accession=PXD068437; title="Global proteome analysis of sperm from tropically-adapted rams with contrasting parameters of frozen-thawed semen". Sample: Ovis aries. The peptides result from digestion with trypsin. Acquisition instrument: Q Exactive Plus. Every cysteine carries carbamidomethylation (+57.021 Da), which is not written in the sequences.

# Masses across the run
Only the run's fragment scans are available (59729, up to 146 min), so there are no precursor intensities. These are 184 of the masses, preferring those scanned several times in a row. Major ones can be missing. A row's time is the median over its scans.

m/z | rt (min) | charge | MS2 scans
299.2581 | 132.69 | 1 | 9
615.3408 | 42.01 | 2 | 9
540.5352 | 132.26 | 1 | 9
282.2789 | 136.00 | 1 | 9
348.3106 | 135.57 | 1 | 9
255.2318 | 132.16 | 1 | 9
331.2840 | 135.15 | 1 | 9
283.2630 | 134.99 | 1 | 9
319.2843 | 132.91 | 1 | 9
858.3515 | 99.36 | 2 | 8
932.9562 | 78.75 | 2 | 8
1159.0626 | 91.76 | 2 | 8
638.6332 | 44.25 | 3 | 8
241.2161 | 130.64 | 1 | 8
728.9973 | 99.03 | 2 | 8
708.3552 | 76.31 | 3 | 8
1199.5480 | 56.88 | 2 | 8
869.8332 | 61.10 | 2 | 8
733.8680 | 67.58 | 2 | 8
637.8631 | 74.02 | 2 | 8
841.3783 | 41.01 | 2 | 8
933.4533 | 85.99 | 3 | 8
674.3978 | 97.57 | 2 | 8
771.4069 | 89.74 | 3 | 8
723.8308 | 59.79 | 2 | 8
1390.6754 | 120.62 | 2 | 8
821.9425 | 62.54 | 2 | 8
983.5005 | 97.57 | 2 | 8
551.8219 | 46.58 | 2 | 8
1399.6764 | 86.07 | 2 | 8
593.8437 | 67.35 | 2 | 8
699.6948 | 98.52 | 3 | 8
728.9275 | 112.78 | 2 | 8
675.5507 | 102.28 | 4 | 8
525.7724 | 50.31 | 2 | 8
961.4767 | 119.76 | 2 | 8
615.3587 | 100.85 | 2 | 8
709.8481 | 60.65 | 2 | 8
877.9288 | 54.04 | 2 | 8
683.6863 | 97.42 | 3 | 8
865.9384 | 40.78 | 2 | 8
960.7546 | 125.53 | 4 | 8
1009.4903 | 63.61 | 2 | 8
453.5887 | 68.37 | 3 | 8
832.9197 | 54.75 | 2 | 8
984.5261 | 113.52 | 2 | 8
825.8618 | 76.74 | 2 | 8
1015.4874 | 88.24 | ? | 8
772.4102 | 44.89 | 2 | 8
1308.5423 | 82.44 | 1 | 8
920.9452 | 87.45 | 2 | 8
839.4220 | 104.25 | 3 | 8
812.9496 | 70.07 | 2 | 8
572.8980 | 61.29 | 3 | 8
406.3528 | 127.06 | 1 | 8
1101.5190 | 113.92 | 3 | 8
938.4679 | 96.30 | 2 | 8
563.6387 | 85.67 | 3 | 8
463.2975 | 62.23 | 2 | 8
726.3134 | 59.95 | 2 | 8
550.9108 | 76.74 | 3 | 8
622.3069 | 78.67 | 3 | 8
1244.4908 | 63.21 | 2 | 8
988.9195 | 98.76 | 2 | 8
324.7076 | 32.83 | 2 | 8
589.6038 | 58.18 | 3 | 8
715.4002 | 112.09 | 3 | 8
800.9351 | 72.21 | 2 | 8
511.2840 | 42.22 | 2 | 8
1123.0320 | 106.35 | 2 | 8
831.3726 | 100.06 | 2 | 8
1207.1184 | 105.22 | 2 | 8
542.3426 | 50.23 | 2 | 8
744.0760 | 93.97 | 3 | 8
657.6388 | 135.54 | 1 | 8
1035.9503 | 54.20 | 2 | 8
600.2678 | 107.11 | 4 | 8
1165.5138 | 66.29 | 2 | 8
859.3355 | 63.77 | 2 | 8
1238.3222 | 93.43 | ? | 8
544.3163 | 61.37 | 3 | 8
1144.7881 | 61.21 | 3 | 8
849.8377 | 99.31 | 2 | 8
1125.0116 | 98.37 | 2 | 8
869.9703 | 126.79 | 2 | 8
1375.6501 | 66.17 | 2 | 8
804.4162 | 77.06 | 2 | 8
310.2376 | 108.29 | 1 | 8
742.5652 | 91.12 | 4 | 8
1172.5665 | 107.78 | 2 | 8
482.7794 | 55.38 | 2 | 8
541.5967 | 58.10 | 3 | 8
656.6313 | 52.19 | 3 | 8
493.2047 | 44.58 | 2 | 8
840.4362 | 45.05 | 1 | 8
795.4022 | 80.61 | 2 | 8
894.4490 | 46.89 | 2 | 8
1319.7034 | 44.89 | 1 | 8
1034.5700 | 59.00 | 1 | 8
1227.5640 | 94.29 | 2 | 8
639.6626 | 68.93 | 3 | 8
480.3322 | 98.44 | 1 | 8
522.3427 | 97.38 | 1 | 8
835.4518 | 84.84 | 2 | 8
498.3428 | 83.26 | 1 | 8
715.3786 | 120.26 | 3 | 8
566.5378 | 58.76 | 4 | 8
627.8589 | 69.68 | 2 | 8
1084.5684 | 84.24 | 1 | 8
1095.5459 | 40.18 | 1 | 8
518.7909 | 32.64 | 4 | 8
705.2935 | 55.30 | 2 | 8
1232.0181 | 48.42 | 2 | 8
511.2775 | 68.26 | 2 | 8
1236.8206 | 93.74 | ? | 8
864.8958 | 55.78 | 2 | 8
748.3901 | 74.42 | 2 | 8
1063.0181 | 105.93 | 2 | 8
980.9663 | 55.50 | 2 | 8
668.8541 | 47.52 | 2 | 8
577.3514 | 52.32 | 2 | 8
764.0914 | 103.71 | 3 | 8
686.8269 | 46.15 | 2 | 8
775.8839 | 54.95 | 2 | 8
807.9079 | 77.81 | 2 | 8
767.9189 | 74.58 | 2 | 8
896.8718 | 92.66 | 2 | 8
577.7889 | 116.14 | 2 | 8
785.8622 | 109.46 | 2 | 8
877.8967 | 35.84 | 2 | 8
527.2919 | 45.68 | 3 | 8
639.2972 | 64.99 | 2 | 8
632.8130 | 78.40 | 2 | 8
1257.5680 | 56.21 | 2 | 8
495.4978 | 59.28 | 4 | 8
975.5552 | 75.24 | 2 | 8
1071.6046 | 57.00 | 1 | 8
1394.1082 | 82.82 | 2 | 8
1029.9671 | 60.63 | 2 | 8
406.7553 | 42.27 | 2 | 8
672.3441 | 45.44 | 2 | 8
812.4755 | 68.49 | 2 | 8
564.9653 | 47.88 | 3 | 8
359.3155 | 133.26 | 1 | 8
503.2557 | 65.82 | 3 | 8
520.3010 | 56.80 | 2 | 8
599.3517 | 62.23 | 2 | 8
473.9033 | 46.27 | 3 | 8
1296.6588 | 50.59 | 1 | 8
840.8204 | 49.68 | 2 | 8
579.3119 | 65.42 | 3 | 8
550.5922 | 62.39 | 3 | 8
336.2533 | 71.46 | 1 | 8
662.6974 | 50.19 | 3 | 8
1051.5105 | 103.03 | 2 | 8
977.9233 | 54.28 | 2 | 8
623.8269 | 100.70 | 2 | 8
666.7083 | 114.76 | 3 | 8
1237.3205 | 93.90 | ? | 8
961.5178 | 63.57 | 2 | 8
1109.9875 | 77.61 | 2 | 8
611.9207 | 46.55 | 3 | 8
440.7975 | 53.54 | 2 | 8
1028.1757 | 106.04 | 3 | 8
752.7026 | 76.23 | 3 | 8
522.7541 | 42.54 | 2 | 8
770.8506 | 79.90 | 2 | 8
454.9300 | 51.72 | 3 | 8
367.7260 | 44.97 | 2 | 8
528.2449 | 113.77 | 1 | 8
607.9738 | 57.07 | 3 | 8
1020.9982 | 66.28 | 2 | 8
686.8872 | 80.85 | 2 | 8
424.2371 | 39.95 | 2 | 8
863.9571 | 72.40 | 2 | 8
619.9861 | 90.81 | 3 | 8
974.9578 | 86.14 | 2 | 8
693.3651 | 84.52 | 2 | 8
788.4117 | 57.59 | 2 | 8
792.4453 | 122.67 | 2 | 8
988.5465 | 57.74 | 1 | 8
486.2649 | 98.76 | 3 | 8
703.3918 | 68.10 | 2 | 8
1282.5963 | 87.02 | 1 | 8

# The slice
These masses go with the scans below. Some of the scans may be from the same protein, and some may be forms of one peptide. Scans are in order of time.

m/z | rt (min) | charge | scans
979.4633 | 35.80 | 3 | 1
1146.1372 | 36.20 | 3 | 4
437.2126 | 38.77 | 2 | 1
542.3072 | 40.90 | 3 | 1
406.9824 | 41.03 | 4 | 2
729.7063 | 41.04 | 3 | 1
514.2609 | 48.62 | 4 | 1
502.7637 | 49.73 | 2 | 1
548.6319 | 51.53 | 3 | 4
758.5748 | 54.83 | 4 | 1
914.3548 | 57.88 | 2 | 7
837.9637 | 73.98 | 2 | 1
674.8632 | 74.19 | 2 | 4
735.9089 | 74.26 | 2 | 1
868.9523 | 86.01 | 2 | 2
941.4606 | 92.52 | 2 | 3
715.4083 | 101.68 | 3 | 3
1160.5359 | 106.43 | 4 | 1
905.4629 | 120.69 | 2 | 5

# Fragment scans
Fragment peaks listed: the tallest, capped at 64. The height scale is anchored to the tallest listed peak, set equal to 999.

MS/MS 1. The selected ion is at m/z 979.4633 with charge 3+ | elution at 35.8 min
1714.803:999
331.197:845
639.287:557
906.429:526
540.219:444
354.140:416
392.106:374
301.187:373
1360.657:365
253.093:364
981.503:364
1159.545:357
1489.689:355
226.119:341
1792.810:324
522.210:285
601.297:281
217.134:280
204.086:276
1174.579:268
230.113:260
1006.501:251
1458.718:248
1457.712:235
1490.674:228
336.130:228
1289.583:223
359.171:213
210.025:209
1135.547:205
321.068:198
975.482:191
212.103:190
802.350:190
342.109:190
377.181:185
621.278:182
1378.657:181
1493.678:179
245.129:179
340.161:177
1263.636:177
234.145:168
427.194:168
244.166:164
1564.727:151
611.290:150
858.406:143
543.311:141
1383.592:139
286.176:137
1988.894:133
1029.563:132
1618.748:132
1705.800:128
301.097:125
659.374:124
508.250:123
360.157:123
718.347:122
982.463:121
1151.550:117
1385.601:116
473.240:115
Fragment ions: 234.145 is y2 +SK, 331.197 is y3 +P, 659.374 is y6 +NTL, 1029.563 is y9 +NKQ, 1360.657 is y12 +TDD, 1489.689 is y13 +E, 1618.748 is y14 +E, 1705.800 is y15 +S, 1159.545 is y21 2+, 230.113 is b2 +QT, 377.181 is b3 +F, 1792.810 is b16, 212.103 is b2-H2O, 359.171 is b3-H2O, 360.157 is b3-NH3, 473.240 is b4-NH3, 601.297 is b5-H2O, 340.161 is internal-PQN, 427.194 is internal-PQNS
Peptide: QTFLEPQNSVSSEETDDNKQNTLPSK - 90%
Protein: Osteopontin (SPP1, Q9XSY9)
Likely co-fragmented peptide: CCAADDKEGCFVLEGPK/2 at m/z 978.42, with 244.166 is y2, 301.187 is y3, 321.068 is b2, 392.106 is b3, 543.311 is y5, 1006.501 is y9, 1135.547 is y10, 1263.636 is y11, 1378.657 is y12, 1564.727 is y14

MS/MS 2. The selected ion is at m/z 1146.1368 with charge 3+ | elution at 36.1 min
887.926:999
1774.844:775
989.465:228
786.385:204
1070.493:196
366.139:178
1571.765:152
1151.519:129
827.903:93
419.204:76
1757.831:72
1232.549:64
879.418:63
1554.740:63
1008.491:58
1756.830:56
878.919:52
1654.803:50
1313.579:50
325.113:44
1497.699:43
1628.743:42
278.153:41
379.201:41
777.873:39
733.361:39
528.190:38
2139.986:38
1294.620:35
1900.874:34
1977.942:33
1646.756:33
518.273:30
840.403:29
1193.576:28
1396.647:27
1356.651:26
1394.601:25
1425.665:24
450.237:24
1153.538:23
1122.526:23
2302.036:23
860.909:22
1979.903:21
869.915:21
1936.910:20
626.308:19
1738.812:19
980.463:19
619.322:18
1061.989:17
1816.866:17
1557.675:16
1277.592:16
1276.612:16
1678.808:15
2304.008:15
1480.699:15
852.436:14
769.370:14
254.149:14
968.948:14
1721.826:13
Fragment ions: no assignments
Peptide: unknown

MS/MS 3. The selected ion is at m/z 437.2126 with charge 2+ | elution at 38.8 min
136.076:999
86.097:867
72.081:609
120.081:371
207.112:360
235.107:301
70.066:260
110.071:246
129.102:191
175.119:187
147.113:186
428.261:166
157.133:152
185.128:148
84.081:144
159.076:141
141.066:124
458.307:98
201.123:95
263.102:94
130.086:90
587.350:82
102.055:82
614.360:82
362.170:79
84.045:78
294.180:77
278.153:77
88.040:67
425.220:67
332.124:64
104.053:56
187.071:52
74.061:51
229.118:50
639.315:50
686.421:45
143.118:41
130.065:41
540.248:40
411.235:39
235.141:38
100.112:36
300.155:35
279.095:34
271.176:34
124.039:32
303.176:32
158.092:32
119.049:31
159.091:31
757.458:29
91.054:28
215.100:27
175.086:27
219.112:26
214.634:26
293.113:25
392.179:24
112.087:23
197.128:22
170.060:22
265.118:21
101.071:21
Fragment ions: 147.113 is y1 +K, 278.153 is y2 +M, 425.220 is y3 +F, 540.248 is y4 +D, 639.315 is y5 +V, 235.107 is b2 +AY, 129.102 is y1-H2O, 130.086 is y1-NH3, 207.112 is a2, 215.100 is internal-VD, 263.102 is internal-DF, 362.170 is internal-VDF, 72.081 is imm. V, 84.081 is imm. K-NH3, 88.040 is imm. D, 104.053 is imm. M, 120.081 is imm. F, 136.076 is imm. Y
Peptide: AYVDFMK - 80%
Protein: Alpha-L-fucosidase 2 (FUCA2, A0AC11BHA3), if the peptide is right

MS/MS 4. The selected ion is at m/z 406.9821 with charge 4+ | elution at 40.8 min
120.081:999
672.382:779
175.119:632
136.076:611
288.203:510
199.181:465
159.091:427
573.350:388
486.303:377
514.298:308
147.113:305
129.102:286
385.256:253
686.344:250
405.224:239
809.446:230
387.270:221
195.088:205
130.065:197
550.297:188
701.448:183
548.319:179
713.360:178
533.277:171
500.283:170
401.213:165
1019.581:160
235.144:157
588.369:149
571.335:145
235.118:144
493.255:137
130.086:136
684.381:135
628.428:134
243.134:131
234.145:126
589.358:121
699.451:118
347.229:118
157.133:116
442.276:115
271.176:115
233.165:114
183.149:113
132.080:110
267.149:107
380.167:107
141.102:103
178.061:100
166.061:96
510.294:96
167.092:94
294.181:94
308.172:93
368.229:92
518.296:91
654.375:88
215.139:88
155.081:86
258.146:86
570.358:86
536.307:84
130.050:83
Fragment ions: 175.119 is y1 +R, 288.203 is y2 +L, 385.256 is y3 +P, 486.303 is y4 +T, 672.382 is y5 +W, 809.446 is y6 +H, 405.224 is y6 2+, 1019.581 is y8 +PL, 510.294 is y8 2+, 271.176 is y2-NH3, 368.229 is y3-NH3, 235.144 is y4-NH3 2+, 654.375 is y5-H2O, 199.181 is a2, 308.172 is internal-LGH, 380.167 is internal-GHGQ, 159.091 is imm. W
Peptide: LLGHGQPLHWTPLR - 99%
Protein: Alpha-L-fucosidase 2 (FUCA2, A0AC11BHA3)
Likely co-fragmented peptide: KQSGLQWVLR/3 at m/z 405.57, with 387.270 is y3, 401.213 is b4, 514.298 is b5, 573.350 is y4

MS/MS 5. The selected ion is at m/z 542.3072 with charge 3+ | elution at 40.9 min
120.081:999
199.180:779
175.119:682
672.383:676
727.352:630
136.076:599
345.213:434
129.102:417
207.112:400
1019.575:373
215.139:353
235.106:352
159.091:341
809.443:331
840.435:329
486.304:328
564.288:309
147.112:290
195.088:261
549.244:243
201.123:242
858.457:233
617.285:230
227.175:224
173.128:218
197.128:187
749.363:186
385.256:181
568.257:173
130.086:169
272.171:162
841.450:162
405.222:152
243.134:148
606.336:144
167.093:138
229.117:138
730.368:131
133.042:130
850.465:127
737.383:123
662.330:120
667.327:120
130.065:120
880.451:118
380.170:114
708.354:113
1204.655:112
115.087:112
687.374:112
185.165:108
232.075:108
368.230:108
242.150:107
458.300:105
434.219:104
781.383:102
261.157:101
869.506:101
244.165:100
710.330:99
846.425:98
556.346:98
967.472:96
Same neutral mass as scan 4, at another charge and at about the same time. Shared peaks include scan 4's y1, y3, y4, y5, y6, y6 2+ and y8.
Fragment ions: 175.119 is y1 +R, 385.256 is y3 +PL, 486.304 is y4 +T, 672.383 is y5 +W, 809.443 is y6 +H, 405.222 is y6 2+, 1019.575 is y8 +PL, 1204.655 is y10 +GQ, 227.175 is b2 +LL, 606.336 is b6, 368.230 is y3-NH3, 199.180 is a2, 380.170 is internal-GHGQ, 159.091 is imm. W
Peptide: LLGHGQPLHWTPLR - 99%
Protein: Alpha-L-fucosidase 2 (FUCA2, A0AC11BHA3)

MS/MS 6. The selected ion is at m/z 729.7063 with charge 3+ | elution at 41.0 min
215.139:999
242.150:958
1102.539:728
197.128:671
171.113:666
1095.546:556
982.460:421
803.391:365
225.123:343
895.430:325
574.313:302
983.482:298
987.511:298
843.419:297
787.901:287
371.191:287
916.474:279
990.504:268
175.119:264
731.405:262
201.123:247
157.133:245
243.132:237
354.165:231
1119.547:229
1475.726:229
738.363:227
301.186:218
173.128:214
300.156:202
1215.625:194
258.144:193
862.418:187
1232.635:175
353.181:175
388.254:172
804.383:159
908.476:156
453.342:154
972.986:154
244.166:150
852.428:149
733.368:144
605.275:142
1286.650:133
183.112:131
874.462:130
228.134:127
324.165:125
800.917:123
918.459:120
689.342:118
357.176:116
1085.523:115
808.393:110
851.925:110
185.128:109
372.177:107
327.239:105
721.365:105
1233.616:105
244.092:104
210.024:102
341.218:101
Fragment ions: 605.275 is y5, 733.368 is y6 +K, 862.418 is y7 +E, 990.504 is y8 +K, 1119.547 is y9 +E, 1232.635 is y10 +I, 1475.726 is y12 +NE, 738.363 is y12 2+, 787.901 is y13 2+ +V, 851.925 is y14 2+ +Q, 908.476 is y15 2+ +L, 972.986 is y16 2+ +E, 243.132 is b2 +EI, 372.177 is b3 +E, 258.144 is y2-H2O, 1102.539 is y9-NH3, 1215.625 is y10-NH3, 843.419 is y14-NH3 2+, 225.123 is b2-H2O, 354.165 is b3-H2O, 215.139 is a2, 341.218 is internal-LQV, 353.181 is internal-ELQ-H2O, 357.176 is internal-NEI, 371.191 is internal-ELQ, 852.428 is y14 2+ iso1
Peptide: EIELQVNEIEKEKEEAEK - 99%
Protein: Proteasome 20S subunit alpha 8 (PSMA8, A0AC11DGY2)
Likely co-fragmented peptide: VAAIDALNDGELQK/2 at m/z 728.89, with 171.113 is b2, 242.150 is b3, 388.254 is y3, 689.342 is y6, 803.391 is y7, 916.474 is y8, 987.511 is y9, 1286.650 is y12

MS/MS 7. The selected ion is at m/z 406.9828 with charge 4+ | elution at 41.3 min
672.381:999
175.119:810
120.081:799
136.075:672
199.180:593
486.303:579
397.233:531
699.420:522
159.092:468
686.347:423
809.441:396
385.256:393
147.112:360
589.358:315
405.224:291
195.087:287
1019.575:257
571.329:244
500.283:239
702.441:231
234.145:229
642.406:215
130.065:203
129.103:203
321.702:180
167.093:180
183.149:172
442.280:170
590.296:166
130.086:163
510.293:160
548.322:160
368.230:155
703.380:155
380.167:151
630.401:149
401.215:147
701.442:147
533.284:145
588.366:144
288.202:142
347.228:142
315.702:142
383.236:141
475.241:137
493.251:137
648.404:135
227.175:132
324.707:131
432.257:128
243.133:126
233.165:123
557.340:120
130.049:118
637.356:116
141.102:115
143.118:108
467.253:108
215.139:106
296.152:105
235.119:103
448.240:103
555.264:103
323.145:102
The same neutral mass as scan 5, at another charge and at about the same time. The peaks in common include scan 5's b2, y1, y3, y4, y5, y6, y6 2+ and y8.
Fragment ions: 175.119 is y1 +R, 288.202 is y2 +L, 385.256 is y3 +P, 486.303 is y4 +T, 672.381 is y5 +W, 809.441 is y6 +H, 405.224 is y6 2+, 1019.575 is y8 +PL, 510.293 is y8 2+, 227.175 is b2 +LL, 703.380 is b7, 368.230 is y3-NH3, 199.180 is a2, 323.145 is internal-HGQ, 380.167 is internal-GHGQ, 159.092 is imm. W
Peptide: LLGHGQPLHWTPLR - 99%
Protein: Alpha-L-fucosidase 2 (FUCA2, A0AC11BHA3)

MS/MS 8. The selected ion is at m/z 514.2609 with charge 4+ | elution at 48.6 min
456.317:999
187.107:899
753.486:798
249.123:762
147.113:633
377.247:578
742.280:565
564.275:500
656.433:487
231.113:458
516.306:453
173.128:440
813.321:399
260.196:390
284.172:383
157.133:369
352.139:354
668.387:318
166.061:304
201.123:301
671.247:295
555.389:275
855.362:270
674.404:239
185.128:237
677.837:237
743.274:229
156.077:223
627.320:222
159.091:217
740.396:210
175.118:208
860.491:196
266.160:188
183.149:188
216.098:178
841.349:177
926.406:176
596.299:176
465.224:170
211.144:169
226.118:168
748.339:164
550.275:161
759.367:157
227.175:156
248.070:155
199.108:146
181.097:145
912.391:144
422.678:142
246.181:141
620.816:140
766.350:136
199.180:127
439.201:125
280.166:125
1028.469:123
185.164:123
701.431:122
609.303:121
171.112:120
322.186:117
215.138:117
Fragment ions: 147.113 is y1 +K, 284.172 is y2 +H, 627.320 is y5 +DLD, 740.396 is y6 +L, 201.123 is b2 +LS, 266.160 is y2-H2O, 609.303 is y5-H2O, 173.128 is a2
Peptide: LSQEFHSLEDKLDLDHK - 90%
Protein: Osteopontin (SPP1, Q9XSY9)

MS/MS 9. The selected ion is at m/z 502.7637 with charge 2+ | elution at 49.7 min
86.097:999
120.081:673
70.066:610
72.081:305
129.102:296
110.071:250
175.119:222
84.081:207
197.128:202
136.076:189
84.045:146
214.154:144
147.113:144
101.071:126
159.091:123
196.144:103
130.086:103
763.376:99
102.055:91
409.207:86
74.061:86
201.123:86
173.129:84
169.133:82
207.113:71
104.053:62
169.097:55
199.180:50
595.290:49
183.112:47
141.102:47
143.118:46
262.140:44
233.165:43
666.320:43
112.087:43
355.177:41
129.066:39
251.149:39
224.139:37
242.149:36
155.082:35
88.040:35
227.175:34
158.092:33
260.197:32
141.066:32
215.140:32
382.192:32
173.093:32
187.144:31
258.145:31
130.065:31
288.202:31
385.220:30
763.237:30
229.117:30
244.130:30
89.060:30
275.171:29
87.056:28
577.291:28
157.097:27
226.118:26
Fragment ions: 147.113 is y1 +K, 262.140 is y2 +D, 409.207 is y3 +F, 595.290 is y4 +W, 666.320 is y5 +A, 763.376 is y6 +P, 382.192 is y6 2+, 242.149 is b2 +QL, 129.102 is y1-H2O, 130.086 is y1-NH3, 244.130 is y2-H2O, 224.139 is b2-H2O, 101.071 is a1, 214.154 is a2, 141.102 is internal-PA-CO, 169.097 is internal-PA, 355.177 is internal-PAW, 70.066 is imm. P, 84.045 is imm. Q-NH3, 84.081 is imm. K-NH3, 86.097 is imm. L/I, 88.040 is imm. D, 120.081 is imm. F, 159.091 is imm. W
Peptide: QLPAWFDK - 99%
Protein: Alpha-L-fucosidase 2 (FUCA2, A0AC11BHA3)

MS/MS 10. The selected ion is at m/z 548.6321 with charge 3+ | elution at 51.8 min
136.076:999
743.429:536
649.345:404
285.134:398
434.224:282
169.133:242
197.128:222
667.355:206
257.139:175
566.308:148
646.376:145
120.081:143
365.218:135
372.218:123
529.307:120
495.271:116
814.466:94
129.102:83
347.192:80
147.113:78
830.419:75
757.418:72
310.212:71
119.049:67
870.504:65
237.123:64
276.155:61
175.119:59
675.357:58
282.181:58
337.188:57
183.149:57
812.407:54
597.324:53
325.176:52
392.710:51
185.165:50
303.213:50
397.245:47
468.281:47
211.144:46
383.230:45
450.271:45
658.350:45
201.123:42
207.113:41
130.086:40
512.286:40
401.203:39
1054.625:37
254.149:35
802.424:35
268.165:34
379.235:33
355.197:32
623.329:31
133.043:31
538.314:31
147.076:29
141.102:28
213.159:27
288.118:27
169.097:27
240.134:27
Fragment ions: no assignments
Peptide: no peptide assigned

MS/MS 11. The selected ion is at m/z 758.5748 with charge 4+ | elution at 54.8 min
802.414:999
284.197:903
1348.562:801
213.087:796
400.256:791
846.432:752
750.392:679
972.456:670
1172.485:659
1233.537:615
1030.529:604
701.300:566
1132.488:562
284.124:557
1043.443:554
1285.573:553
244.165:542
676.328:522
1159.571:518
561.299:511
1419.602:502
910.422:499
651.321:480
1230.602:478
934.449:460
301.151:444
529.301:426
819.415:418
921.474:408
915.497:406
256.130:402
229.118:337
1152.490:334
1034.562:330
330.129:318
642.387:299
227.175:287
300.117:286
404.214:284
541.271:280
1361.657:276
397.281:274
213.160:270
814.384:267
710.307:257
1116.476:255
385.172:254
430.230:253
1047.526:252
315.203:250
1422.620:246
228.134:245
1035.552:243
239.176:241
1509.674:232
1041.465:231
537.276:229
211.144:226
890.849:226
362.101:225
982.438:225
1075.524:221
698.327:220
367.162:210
Fragment ions: 244.165 is y2 +PK, 315.203 is y3 +A, 430.230 is y4 +D, 698.327 is y6 +MH, 1043.443 is y9 +SEE, 1172.485 is y10 +E, 1285.573 is y11 +I, 1422.620 is y12 +H, 1509.674 is y13 +S, 1116.476 is y19 2+, 301.151 is b3 +SNV, 284.124 is b3-NH3
Peptide: SNVESPDATEEDFTSHIESEEMHDAPK - 90%
Protein: Osteopontin (SPP1, Q9XSY9)
Likely co-fragmented peptide: VAILVDDMADTCGTICHAADK/3 at m/z 759.35, with 284.197 is b3, 397.281 is b4, 404.214 is y4, 541.271 is y5, 701.300 is y6, 814.384 is y7, 972.456 is y9, 1132.488 is y10, 1233.537 is y11, 1348.562 is y12, 1419.602 is y13

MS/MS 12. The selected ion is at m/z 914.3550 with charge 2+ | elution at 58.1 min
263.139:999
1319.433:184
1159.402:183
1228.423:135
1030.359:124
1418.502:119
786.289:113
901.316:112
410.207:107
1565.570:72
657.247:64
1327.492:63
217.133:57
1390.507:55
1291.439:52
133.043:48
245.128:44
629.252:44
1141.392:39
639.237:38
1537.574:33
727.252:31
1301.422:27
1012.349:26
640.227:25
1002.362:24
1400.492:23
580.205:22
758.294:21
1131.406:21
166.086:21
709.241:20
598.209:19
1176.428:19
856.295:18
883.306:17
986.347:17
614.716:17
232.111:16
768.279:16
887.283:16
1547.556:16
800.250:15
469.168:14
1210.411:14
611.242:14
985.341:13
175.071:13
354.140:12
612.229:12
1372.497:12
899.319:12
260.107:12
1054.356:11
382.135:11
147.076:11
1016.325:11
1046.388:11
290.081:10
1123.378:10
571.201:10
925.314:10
Fragment ions: no assignments
Peptide: not identified

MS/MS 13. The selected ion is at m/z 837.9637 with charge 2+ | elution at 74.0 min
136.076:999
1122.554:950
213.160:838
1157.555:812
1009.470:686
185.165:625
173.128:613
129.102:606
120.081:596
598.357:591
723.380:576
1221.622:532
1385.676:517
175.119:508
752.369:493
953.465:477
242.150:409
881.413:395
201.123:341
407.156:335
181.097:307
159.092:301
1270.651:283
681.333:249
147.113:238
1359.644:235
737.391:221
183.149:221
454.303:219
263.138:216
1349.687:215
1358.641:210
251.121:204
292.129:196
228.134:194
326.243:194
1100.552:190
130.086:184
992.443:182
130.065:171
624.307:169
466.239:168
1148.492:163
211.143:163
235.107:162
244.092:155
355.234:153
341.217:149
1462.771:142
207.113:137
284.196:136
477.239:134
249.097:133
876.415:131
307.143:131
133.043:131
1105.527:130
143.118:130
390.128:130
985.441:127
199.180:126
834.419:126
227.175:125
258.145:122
Fragment ions: 175.119 is y1 +R, 466.239 is y3 +QY, 681.333 is y5 +SQ, 752.369 is y6 +A, 881.413 is y7 +E, 1009.470 is y8 +Q, 1122.554 is y9 +L, 1221.622 is y10 +V, 1349.687 is y11 +Q, 1462.771 is y12 +L, 213.160 is b2 +VL, 326.243 is b3 +L, 454.303 is b4 +Q, 992.443 is y8-NH3, 1105.527 is y9-NH3, 723.380 is y12-NH3 2+, 185.165 is a2, 199.180 is internal-LL-CO, 227.175 is internal-LL, 228.134 is internal-QV, 242.150 is internal-LQ, 341.217 is internal-LQV, 355.234 is internal-LLQ, 136.076 is imm. Y
Peptide: VLLQVLQEASQQYR - 99%
Protein: Sperm associated antigen 17 (SPAG17, A0AC11EJ07)
Likely co-fragmented peptide: YQDLGFSEIFTNSR/2 at m/z 838.90, with 292.129 is b2, 407.156 is b3, 477.239 is y4, 624.307 is y5, 737.391 is y6, 953.465 is y8, 1157.555 is y10, 1270.651 is y11, 1385.676 is y12

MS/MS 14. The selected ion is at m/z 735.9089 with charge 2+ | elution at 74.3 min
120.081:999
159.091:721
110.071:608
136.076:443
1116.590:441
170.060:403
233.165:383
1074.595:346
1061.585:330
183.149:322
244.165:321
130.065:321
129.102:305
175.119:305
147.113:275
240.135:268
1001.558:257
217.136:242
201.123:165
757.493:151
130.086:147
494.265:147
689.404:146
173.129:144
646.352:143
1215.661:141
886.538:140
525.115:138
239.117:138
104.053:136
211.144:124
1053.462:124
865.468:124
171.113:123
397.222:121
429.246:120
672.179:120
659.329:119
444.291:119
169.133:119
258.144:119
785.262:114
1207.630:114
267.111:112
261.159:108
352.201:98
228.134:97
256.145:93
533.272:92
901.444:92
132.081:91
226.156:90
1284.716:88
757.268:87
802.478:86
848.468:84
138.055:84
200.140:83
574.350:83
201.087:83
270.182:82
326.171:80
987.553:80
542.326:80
Fragment ions: 147.113 is y1 +K, 244.165 is y2 +P, 429.246 is y4 +GQ, 542.326 is y5 +L, 689.404 is y6 +F, 802.478 is y7 +L, 987.553 is y9 +GQ, 1074.595 is y10 +S, 1284.716 is y12 +PI, 397.222 is b3 +WPI, 129.102 is y1-H2O, 130.086 is y1-NH3, 226.156 is y2-H2O, 256.145 is a2, 120.081 is imm. F, 159.091 is imm. W
Peptide: WPISGQLFLGQPK - 99%
Protein: Alpha-L-fucosidase 2 (FUCA2, A0AC11BHA3)
Likely co-fragmented peptide: GSLVDDESLIGVLR/2 at m/z 736.90, with 175.119 is y1, 258.144 is b3, 444.291 is y4, 757.493 is y7, 886.538 is y8, 1001.558 is y9, 1116.590 is y10, 1215.661 is y11

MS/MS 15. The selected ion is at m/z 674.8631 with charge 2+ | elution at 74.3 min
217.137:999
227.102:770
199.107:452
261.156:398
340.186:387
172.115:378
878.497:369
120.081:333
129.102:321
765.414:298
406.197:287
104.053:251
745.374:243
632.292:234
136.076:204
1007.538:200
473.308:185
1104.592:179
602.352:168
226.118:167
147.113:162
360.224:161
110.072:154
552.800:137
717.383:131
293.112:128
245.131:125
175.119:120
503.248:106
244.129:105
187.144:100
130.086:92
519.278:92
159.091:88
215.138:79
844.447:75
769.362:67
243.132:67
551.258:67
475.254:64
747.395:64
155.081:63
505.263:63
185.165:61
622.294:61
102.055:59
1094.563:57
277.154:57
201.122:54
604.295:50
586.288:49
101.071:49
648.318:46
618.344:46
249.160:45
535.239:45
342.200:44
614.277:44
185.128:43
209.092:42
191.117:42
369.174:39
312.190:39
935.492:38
Fragment ions: 147.113 is y1 +K, 261.156 is y2 +N, 360.224 is y3 +V, 473.308 is y4 +L, 602.352 is y5 +E, 765.414 is y6 +Y, 878.497 is y7 +L, 1007.538 is y8 +E, 1104.592 is y9 +P, 552.800 is y9 2+, 245.131 is b2 +ML, 129.102 is y1-H2O, 130.086 is y1-NH3, 244.129 is y2-NH3, 217.137 is a2, 199.107 is internal-PE-CO, 209.092 is internal-PE-H2O, 215.138 is internal-EL-CO, 227.102 is internal-PE, 243.132 is internal-EL, 249.160 is internal-LY-CO, 277.154 is internal-LY, 293.112 is internal-YE, 340.186 is internal-LPE, 342.200 is internal-ELV, 406.197 is internal-ELY, 503.248 is internal-PELY, 505.263 is internal-YELV, 519.278 is internal-LYEL, 535.239 is internal-ELYE, 632.292 is internal-PELYE, 745.374 is internal-PELYEL, 102.055 is imm. E, 104.053 is imm. M, 136.076 is imm. Y
Peptide: MLPELYELVNK - 99%
Protein: Alpha-L-fucosidase 2 (FUCA2, A0AC11BHA3)

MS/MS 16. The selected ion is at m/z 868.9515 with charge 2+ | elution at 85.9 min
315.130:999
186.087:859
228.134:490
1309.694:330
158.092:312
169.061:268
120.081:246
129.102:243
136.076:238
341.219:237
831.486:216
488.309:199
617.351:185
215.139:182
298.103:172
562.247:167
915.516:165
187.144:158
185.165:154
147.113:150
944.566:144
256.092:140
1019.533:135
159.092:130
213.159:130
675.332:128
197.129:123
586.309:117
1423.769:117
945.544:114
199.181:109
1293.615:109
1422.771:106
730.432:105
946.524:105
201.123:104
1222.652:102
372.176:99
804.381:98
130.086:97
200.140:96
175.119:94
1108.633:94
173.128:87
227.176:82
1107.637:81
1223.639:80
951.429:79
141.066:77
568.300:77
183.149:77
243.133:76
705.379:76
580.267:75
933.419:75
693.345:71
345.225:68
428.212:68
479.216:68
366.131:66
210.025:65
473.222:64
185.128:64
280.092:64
Fragment ions: 147.113 is y1 +K, 488.309 is y4 +ELV, 617.351 is y5 +E, 730.432 is y6 +I, 831.486 is y7 +T, 944.566 is y8 +L, 1107.637 is y9 +Y, 1222.652 is y10 +D, 1309.694 is y11 +S, 1422.771 is y12 +I, 186.087 is b2 +NA, 315.130 is b3 +E, 428.212 is b4 +I, 129.102 is y1-H2O, 130.086 is y1-NH3, 169.061 is b2-NH3, 298.103 is b3-NH3, 158.092 is a2, 173.128 is internal-IS-CO, 185.165 is internal-LV-CO, 187.144 is internal-LT-CO, 197.129 is internal-LT-H2O, 201.123 is internal-IS, 213.159 is internal-LV, 215.139 is internal-LT, 243.133 is internal-EI, 366.131 is internal-SDY, 372.176 is internal-IEE, 473.222 is internal-TIEE, 479.216 is internal-ISDY, 136.076 is imm. Y, 1108.633 is y9 iso1, 1423.769 is y12 iso1
Peptide: NAEISDYLTIEELVK - 99%
Protein: Alpha-L-fucosidase 2 (FUCA2, A0AC11BHA3)

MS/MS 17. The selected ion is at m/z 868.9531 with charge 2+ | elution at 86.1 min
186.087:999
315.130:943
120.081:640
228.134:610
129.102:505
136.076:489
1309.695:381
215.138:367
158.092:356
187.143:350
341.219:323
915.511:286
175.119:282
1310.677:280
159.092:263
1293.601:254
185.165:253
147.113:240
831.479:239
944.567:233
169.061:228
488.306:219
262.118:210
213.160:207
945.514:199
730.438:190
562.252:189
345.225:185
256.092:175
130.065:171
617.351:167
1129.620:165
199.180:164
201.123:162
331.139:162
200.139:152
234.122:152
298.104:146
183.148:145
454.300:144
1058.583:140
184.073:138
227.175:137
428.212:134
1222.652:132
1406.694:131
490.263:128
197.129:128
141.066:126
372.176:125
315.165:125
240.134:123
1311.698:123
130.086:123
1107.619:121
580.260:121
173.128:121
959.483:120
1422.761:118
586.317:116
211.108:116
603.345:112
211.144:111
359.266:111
Same precursor as scan 16 and at about the same time. Recurring here: that scan's y5, y6, y7, y8, y9, y10, y11 and y12.
Fragment ions: 147.113 is y1 +K, 359.266 is y3 +LV, 488.306 is y4 +E, 617.351 is y5 +E, 730.438 is y6 +I, 831.479 is y7 +T, 944.567 is y8 +L, 1107.619 is y9 +Y, 1222.652 is y10 +D, 1309.695 is y11 +S, 1422.761 is y12 +I, 186.087 is b2 +NA, 315.130 is b3 +E, 428.212 is b4 +I, 129.102 is y1-H2O, 130.086 is y1-NH3, 169.061 is b2-NH3, 298.104 is b3-NH3, 158.092 is a2, 372.176 is internal-IEE, 136.076 is imm. Y
Peptide: NAEISDYLTIEELVK - 99%
Protein: Alpha-L-fucosidase 2 (FUCA2, A0AC11BHA3)

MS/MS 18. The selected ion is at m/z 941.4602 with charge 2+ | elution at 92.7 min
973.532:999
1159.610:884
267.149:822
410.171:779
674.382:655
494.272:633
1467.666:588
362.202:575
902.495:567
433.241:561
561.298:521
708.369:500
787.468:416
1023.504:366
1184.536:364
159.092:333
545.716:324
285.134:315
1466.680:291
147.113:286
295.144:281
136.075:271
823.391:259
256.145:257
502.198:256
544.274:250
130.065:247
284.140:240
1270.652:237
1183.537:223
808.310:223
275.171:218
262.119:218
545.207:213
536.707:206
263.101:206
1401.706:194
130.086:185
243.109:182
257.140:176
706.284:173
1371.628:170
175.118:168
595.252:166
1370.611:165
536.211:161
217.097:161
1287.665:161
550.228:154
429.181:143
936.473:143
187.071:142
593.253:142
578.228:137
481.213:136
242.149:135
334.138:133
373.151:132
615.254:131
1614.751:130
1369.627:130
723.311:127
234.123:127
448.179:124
Fragment ions: 147.113 is y1 +K, 275.171 is y3 +GA, 362.202 is y4 +S, 433.241 is y5 +A, 561.298 is y6 +Q, 674.382 is y7 +L, 787.468 is y8 +I, 902.495 is y9 +D, 973.532 is y10 +A, 1159.610 is y11 +W, 1287.665 is y12 +Q, 1401.706 is y13 +N, 295.144 is b2 +FF, 410.171 is b3 +D, 481.213 is b4 +A, 595.252 is b5 +N, 723.311 is b6 +Q, 130.086 is y1-NH3, 544.274 is y6-NH3, 1270.652 is y12-NH3, 578.228 is b5-NH3, 706.284 is b6-NH3, 267.149 is a2, 187.071 is internal-DA, 242.149 is internal-LQ, 243.109 is internal-NQ, 263.101 is internal-FD, 334.138 is internal-FDA, 373.151 is internal-WAD, 159.092 is imm. W
Peptide: FFDANQWADILQASGAK - 99%
Protein: Alpha-L-fucosidase 2 (FUCA2, A0AC11BHA3)

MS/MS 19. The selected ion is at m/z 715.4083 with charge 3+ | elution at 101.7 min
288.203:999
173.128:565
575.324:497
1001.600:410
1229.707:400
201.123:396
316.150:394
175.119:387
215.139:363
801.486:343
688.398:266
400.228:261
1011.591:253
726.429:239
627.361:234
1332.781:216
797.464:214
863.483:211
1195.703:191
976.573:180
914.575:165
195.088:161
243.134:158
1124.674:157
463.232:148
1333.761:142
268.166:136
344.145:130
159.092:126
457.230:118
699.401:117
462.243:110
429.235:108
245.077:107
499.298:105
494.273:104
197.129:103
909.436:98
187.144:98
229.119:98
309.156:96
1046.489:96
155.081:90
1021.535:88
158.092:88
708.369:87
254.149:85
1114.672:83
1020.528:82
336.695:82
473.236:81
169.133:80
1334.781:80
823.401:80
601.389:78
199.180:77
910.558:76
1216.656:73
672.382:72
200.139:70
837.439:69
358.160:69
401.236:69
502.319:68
Fragment ions: 175.119 is y1 +R, 400.228 is y3 +PQ, 499.298 is y4 +V, 627.361 is y5 +Q, 726.429 is y6 +V, 797.464 is y7 +A, 910.558 is y8 +L, 1011.591 is y9 +T, 1124.674 is y10 +L, 1195.703 is y11 +A, 1332.781 is y12 +H, 243.134 is b2 +IE, 358.160 is b3 +D, 1020.528 is b9, 158.092 is y1-NH3, 1216.656 is b11-H2O, 215.139 is a2, 344.145 is internal-DEV, 457.230 is internal-DEVL, 1021.535 is b9 iso1
Peptide: IEDEVLIHALTLAVQVPQR - 99%
Protein: Sperm associated antigen 17 (SPAG17, A0AC11EJ07)
Likely co-fragmented peptide: GHPGIIPPNATLIFDVELLK/3 at m/z 715.41, with 195.088 is b2, 462.243 is b5, 502.319 is y4, 601.389 is y5, 672.382 is b7, 863.483 is y7, 976.573 is y8

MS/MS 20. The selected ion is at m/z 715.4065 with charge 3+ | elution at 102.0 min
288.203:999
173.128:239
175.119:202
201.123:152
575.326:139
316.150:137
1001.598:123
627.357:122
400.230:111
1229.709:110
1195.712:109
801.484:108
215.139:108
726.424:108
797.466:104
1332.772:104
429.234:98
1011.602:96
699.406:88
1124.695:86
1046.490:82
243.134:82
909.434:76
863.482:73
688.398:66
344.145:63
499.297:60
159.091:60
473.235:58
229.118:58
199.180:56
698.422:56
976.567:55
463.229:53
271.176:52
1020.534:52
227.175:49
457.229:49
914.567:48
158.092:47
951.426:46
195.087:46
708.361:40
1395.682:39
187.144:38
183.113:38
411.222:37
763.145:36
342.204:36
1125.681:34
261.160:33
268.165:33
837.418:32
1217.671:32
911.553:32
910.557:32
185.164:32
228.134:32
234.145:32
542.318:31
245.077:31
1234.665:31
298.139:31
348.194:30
The same precursor as scan 19 and at about the same time. Shared peaks include scan 19's y3, y4, y5, y6, y7, y9, y11 and y12.
Fragment ions: 175.119 is y1 +R, 400.230 is y3 +PQ, 499.297 is y4 +V, 627.357 is y5 +Q, 726.424 is y6 +V, 797.466 is y7 +A, 1011.602 is y9 +TL, 1195.712 is y11 +AL, 1332.772 is y12 +H, 243.134 is b2 +IE, 1020.534 is b9, 1234.665 is b11 +LT, 158.092 is y1-NH3, 215.139 is a2, 342.204 is internal-EVL, 344.145 is internal-DEV, 457.229 is internal-DEVL
Peptide: IEDEVLIHALTLAVQVPQR - 98%
Protein: Sperm associated antigen 17 (SPAG17, A0AC11EJ07)

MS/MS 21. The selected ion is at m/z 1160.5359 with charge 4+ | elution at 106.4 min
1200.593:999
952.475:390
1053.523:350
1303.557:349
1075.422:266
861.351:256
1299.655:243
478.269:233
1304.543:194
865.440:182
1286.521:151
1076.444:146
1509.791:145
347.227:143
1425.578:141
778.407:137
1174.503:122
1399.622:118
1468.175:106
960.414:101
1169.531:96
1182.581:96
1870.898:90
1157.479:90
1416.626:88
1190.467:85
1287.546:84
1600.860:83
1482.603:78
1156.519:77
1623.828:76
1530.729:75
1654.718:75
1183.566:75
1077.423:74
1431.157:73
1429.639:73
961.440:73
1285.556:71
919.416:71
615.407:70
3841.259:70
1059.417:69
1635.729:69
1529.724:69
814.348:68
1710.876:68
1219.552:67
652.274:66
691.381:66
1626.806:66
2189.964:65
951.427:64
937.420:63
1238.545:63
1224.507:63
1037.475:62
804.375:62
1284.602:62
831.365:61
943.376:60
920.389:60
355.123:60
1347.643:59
Fragment ions: no assignments
Peptide: none found

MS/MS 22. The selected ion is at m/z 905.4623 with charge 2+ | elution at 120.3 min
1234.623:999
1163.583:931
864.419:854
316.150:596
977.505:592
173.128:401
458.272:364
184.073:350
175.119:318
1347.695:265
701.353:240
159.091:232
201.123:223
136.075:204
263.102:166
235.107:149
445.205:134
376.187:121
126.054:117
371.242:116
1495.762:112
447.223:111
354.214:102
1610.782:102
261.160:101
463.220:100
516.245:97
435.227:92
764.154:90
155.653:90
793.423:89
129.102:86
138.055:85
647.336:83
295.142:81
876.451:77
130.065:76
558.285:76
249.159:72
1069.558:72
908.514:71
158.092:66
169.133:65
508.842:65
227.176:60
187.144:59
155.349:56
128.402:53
Fragment ions: 175.119 is y1 +R, 371.242 is y3 +PV, 458.272 is y4 +S, 701.353 is y6 +NE, 864.419 is y7 +Y, 977.505 is y8 +L, 1163.583 is y9 +W, 1234.623 is y10 +A, 1347.695 is y11 +L, 201.123 is b2 +SL, 316.150 is b3 +D, 463.220 is b4 +F, 647.336 is b6 +LA, 158.092 is y1-NH3, 354.214 is y3-NH3, 445.205 is b4-H2O, 558.285 is b5-H2O, 173.128 is a2, 435.227 is a4, 235.107 is internal-DF-CO, 261.160 is internal-FL, 263.102 is internal-DF, 376.187 is internal-LDF, 447.223 is internal-DFLA, 136.075 is imm. Y, 159.091 is imm. W
Peptide: SLDFLAWLYNESPVR - 99%
Protein: Alpha-L-fucosidase 2 (FUCA2, A0AC11BHA3)

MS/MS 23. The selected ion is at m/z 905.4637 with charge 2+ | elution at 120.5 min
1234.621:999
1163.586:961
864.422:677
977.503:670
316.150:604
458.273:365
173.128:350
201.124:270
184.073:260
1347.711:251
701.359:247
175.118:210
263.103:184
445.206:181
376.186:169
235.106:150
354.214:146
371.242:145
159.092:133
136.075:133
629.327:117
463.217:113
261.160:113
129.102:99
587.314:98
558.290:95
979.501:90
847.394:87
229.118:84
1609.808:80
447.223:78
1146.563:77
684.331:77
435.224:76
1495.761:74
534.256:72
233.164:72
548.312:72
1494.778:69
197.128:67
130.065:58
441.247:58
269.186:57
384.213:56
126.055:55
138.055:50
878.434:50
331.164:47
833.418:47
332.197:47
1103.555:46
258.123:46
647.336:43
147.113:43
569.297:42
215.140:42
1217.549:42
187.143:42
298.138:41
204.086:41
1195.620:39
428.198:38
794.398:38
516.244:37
Same precursor as scan 22 and at about the same time. Recurring here: scan 22's y3, y4, y6, y7, y8, y9, y10 and y11.
Fragment ions: 175.118 is y1 +R, 371.242 is y3 +PV, 458.273 is y4 +S, 587.314 is y5 +E, 701.359 is y6 +N, 864.422 is y7 +Y, 977.503 is y8 +L, 1163.586 is y9 +W, 1234.621 is y10 +A, 1347.711 is y11 +L, 1494.778 is y12 +F, 1609.808 is y13 +D, 201.124 is b2 +SL, 316.150 is b3 +D, 463.217 is b4 +F, 647.336 is b6 +LA, 833.418 is b7 +W, 354.214 is y3-NH3, 441.247 is y4-NH3, 569.297 is y5-H2O, 684.331 is y6-NH3, 847.394 is y7-NH3, 1146.563 is y9-NH3, 298.138 is b3-H2O, 445.206 is b4-H2O, 558.290 is b5-H2O, 629.327 is b6-H2O, 173.128 is a2, 435.224 is a4, 197.128 is internal-PV, 229.118 is internal-LD, 233.164 is internal-FL-CO, 235.106 is internal-DF-CO, 258.123 is internal-AW, 261.160 is internal-FL, 263.103 is internal-DF, 332.197 is internal-FLA, 376.186 is internal-LDF, 447.223 is internal-DFLA, 136.075 is imm. Y, 159.092 is imm. W
Peptide: SLDFLAWLYNESPVR - 99%
Protein: Alpha-L-fucosidase 2 (FUCA2, A0AC11BHA3)

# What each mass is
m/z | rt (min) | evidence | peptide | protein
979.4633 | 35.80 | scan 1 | QTFLEPQNSVSSEETDDNKQNTLPSK | SPP1
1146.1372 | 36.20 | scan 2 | not assigned | -
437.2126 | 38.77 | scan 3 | AYVDFMK (uncertain) | FUCA2, if the peptide is right
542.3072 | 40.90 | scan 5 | LLGHGQPLHWTPLR | FUCA2
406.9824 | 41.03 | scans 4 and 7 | LLGHGQPLHWTPLR | FUCA2
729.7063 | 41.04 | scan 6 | EIELQVNEIEKEKEEAEK | PSMA8
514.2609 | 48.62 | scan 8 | LSQEFHSLEDKLDLDHK | SPP1
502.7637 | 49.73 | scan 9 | QLPAWFDK | FUCA2
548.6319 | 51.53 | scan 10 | not assigned | -
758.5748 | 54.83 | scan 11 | SNVESPDATEEDFTSHIESEEMHDAPK | SPP1
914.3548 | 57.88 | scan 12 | not assigned | -
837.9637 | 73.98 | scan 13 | VLLQVLQEASQQYR | SPAG17
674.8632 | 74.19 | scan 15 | MLPELYELVNK | FUCA2
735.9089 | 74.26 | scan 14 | WPISGQLFLGQPK | FUCA2
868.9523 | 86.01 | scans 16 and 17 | NAEISDYLTIEELVK | FUCA2
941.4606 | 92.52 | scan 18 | FFDANQWADILQASGAK | FUCA2
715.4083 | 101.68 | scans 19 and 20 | IEDEVLIHALTLAVQVPQR | SPAG17
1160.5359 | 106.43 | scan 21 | not assigned | -
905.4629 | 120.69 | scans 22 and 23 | SLDFLAWLYNESPVR | FUCA2

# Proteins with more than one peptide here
- Scans 1, 8 and 11: 3 peptides of Osteopontin (SPP1, Q9XSY9). These scans cover residues 52-77, 170-196 and 239-255 of its 278 residues.
- Scans 4, 5, 7, 9, 14, 15, 16, 17, 18, 22 and 23: 7 peptides of Alpha-L-fucosidase 2 (FUCA2, A0AC11BHA3). These scans cover residues 43-50, 109-125, 207-217, 238-252, 305-319, 400-412 and 422-435 of its 465 residues. Scan 3 may belong here too.
- Scans 13, 19 and 20: 2 peptides of Sperm associated antigen 17 (SPAG17, A0AC11EJ07). These scans cover residues 44-62 and 793-806 of its 2227 residues.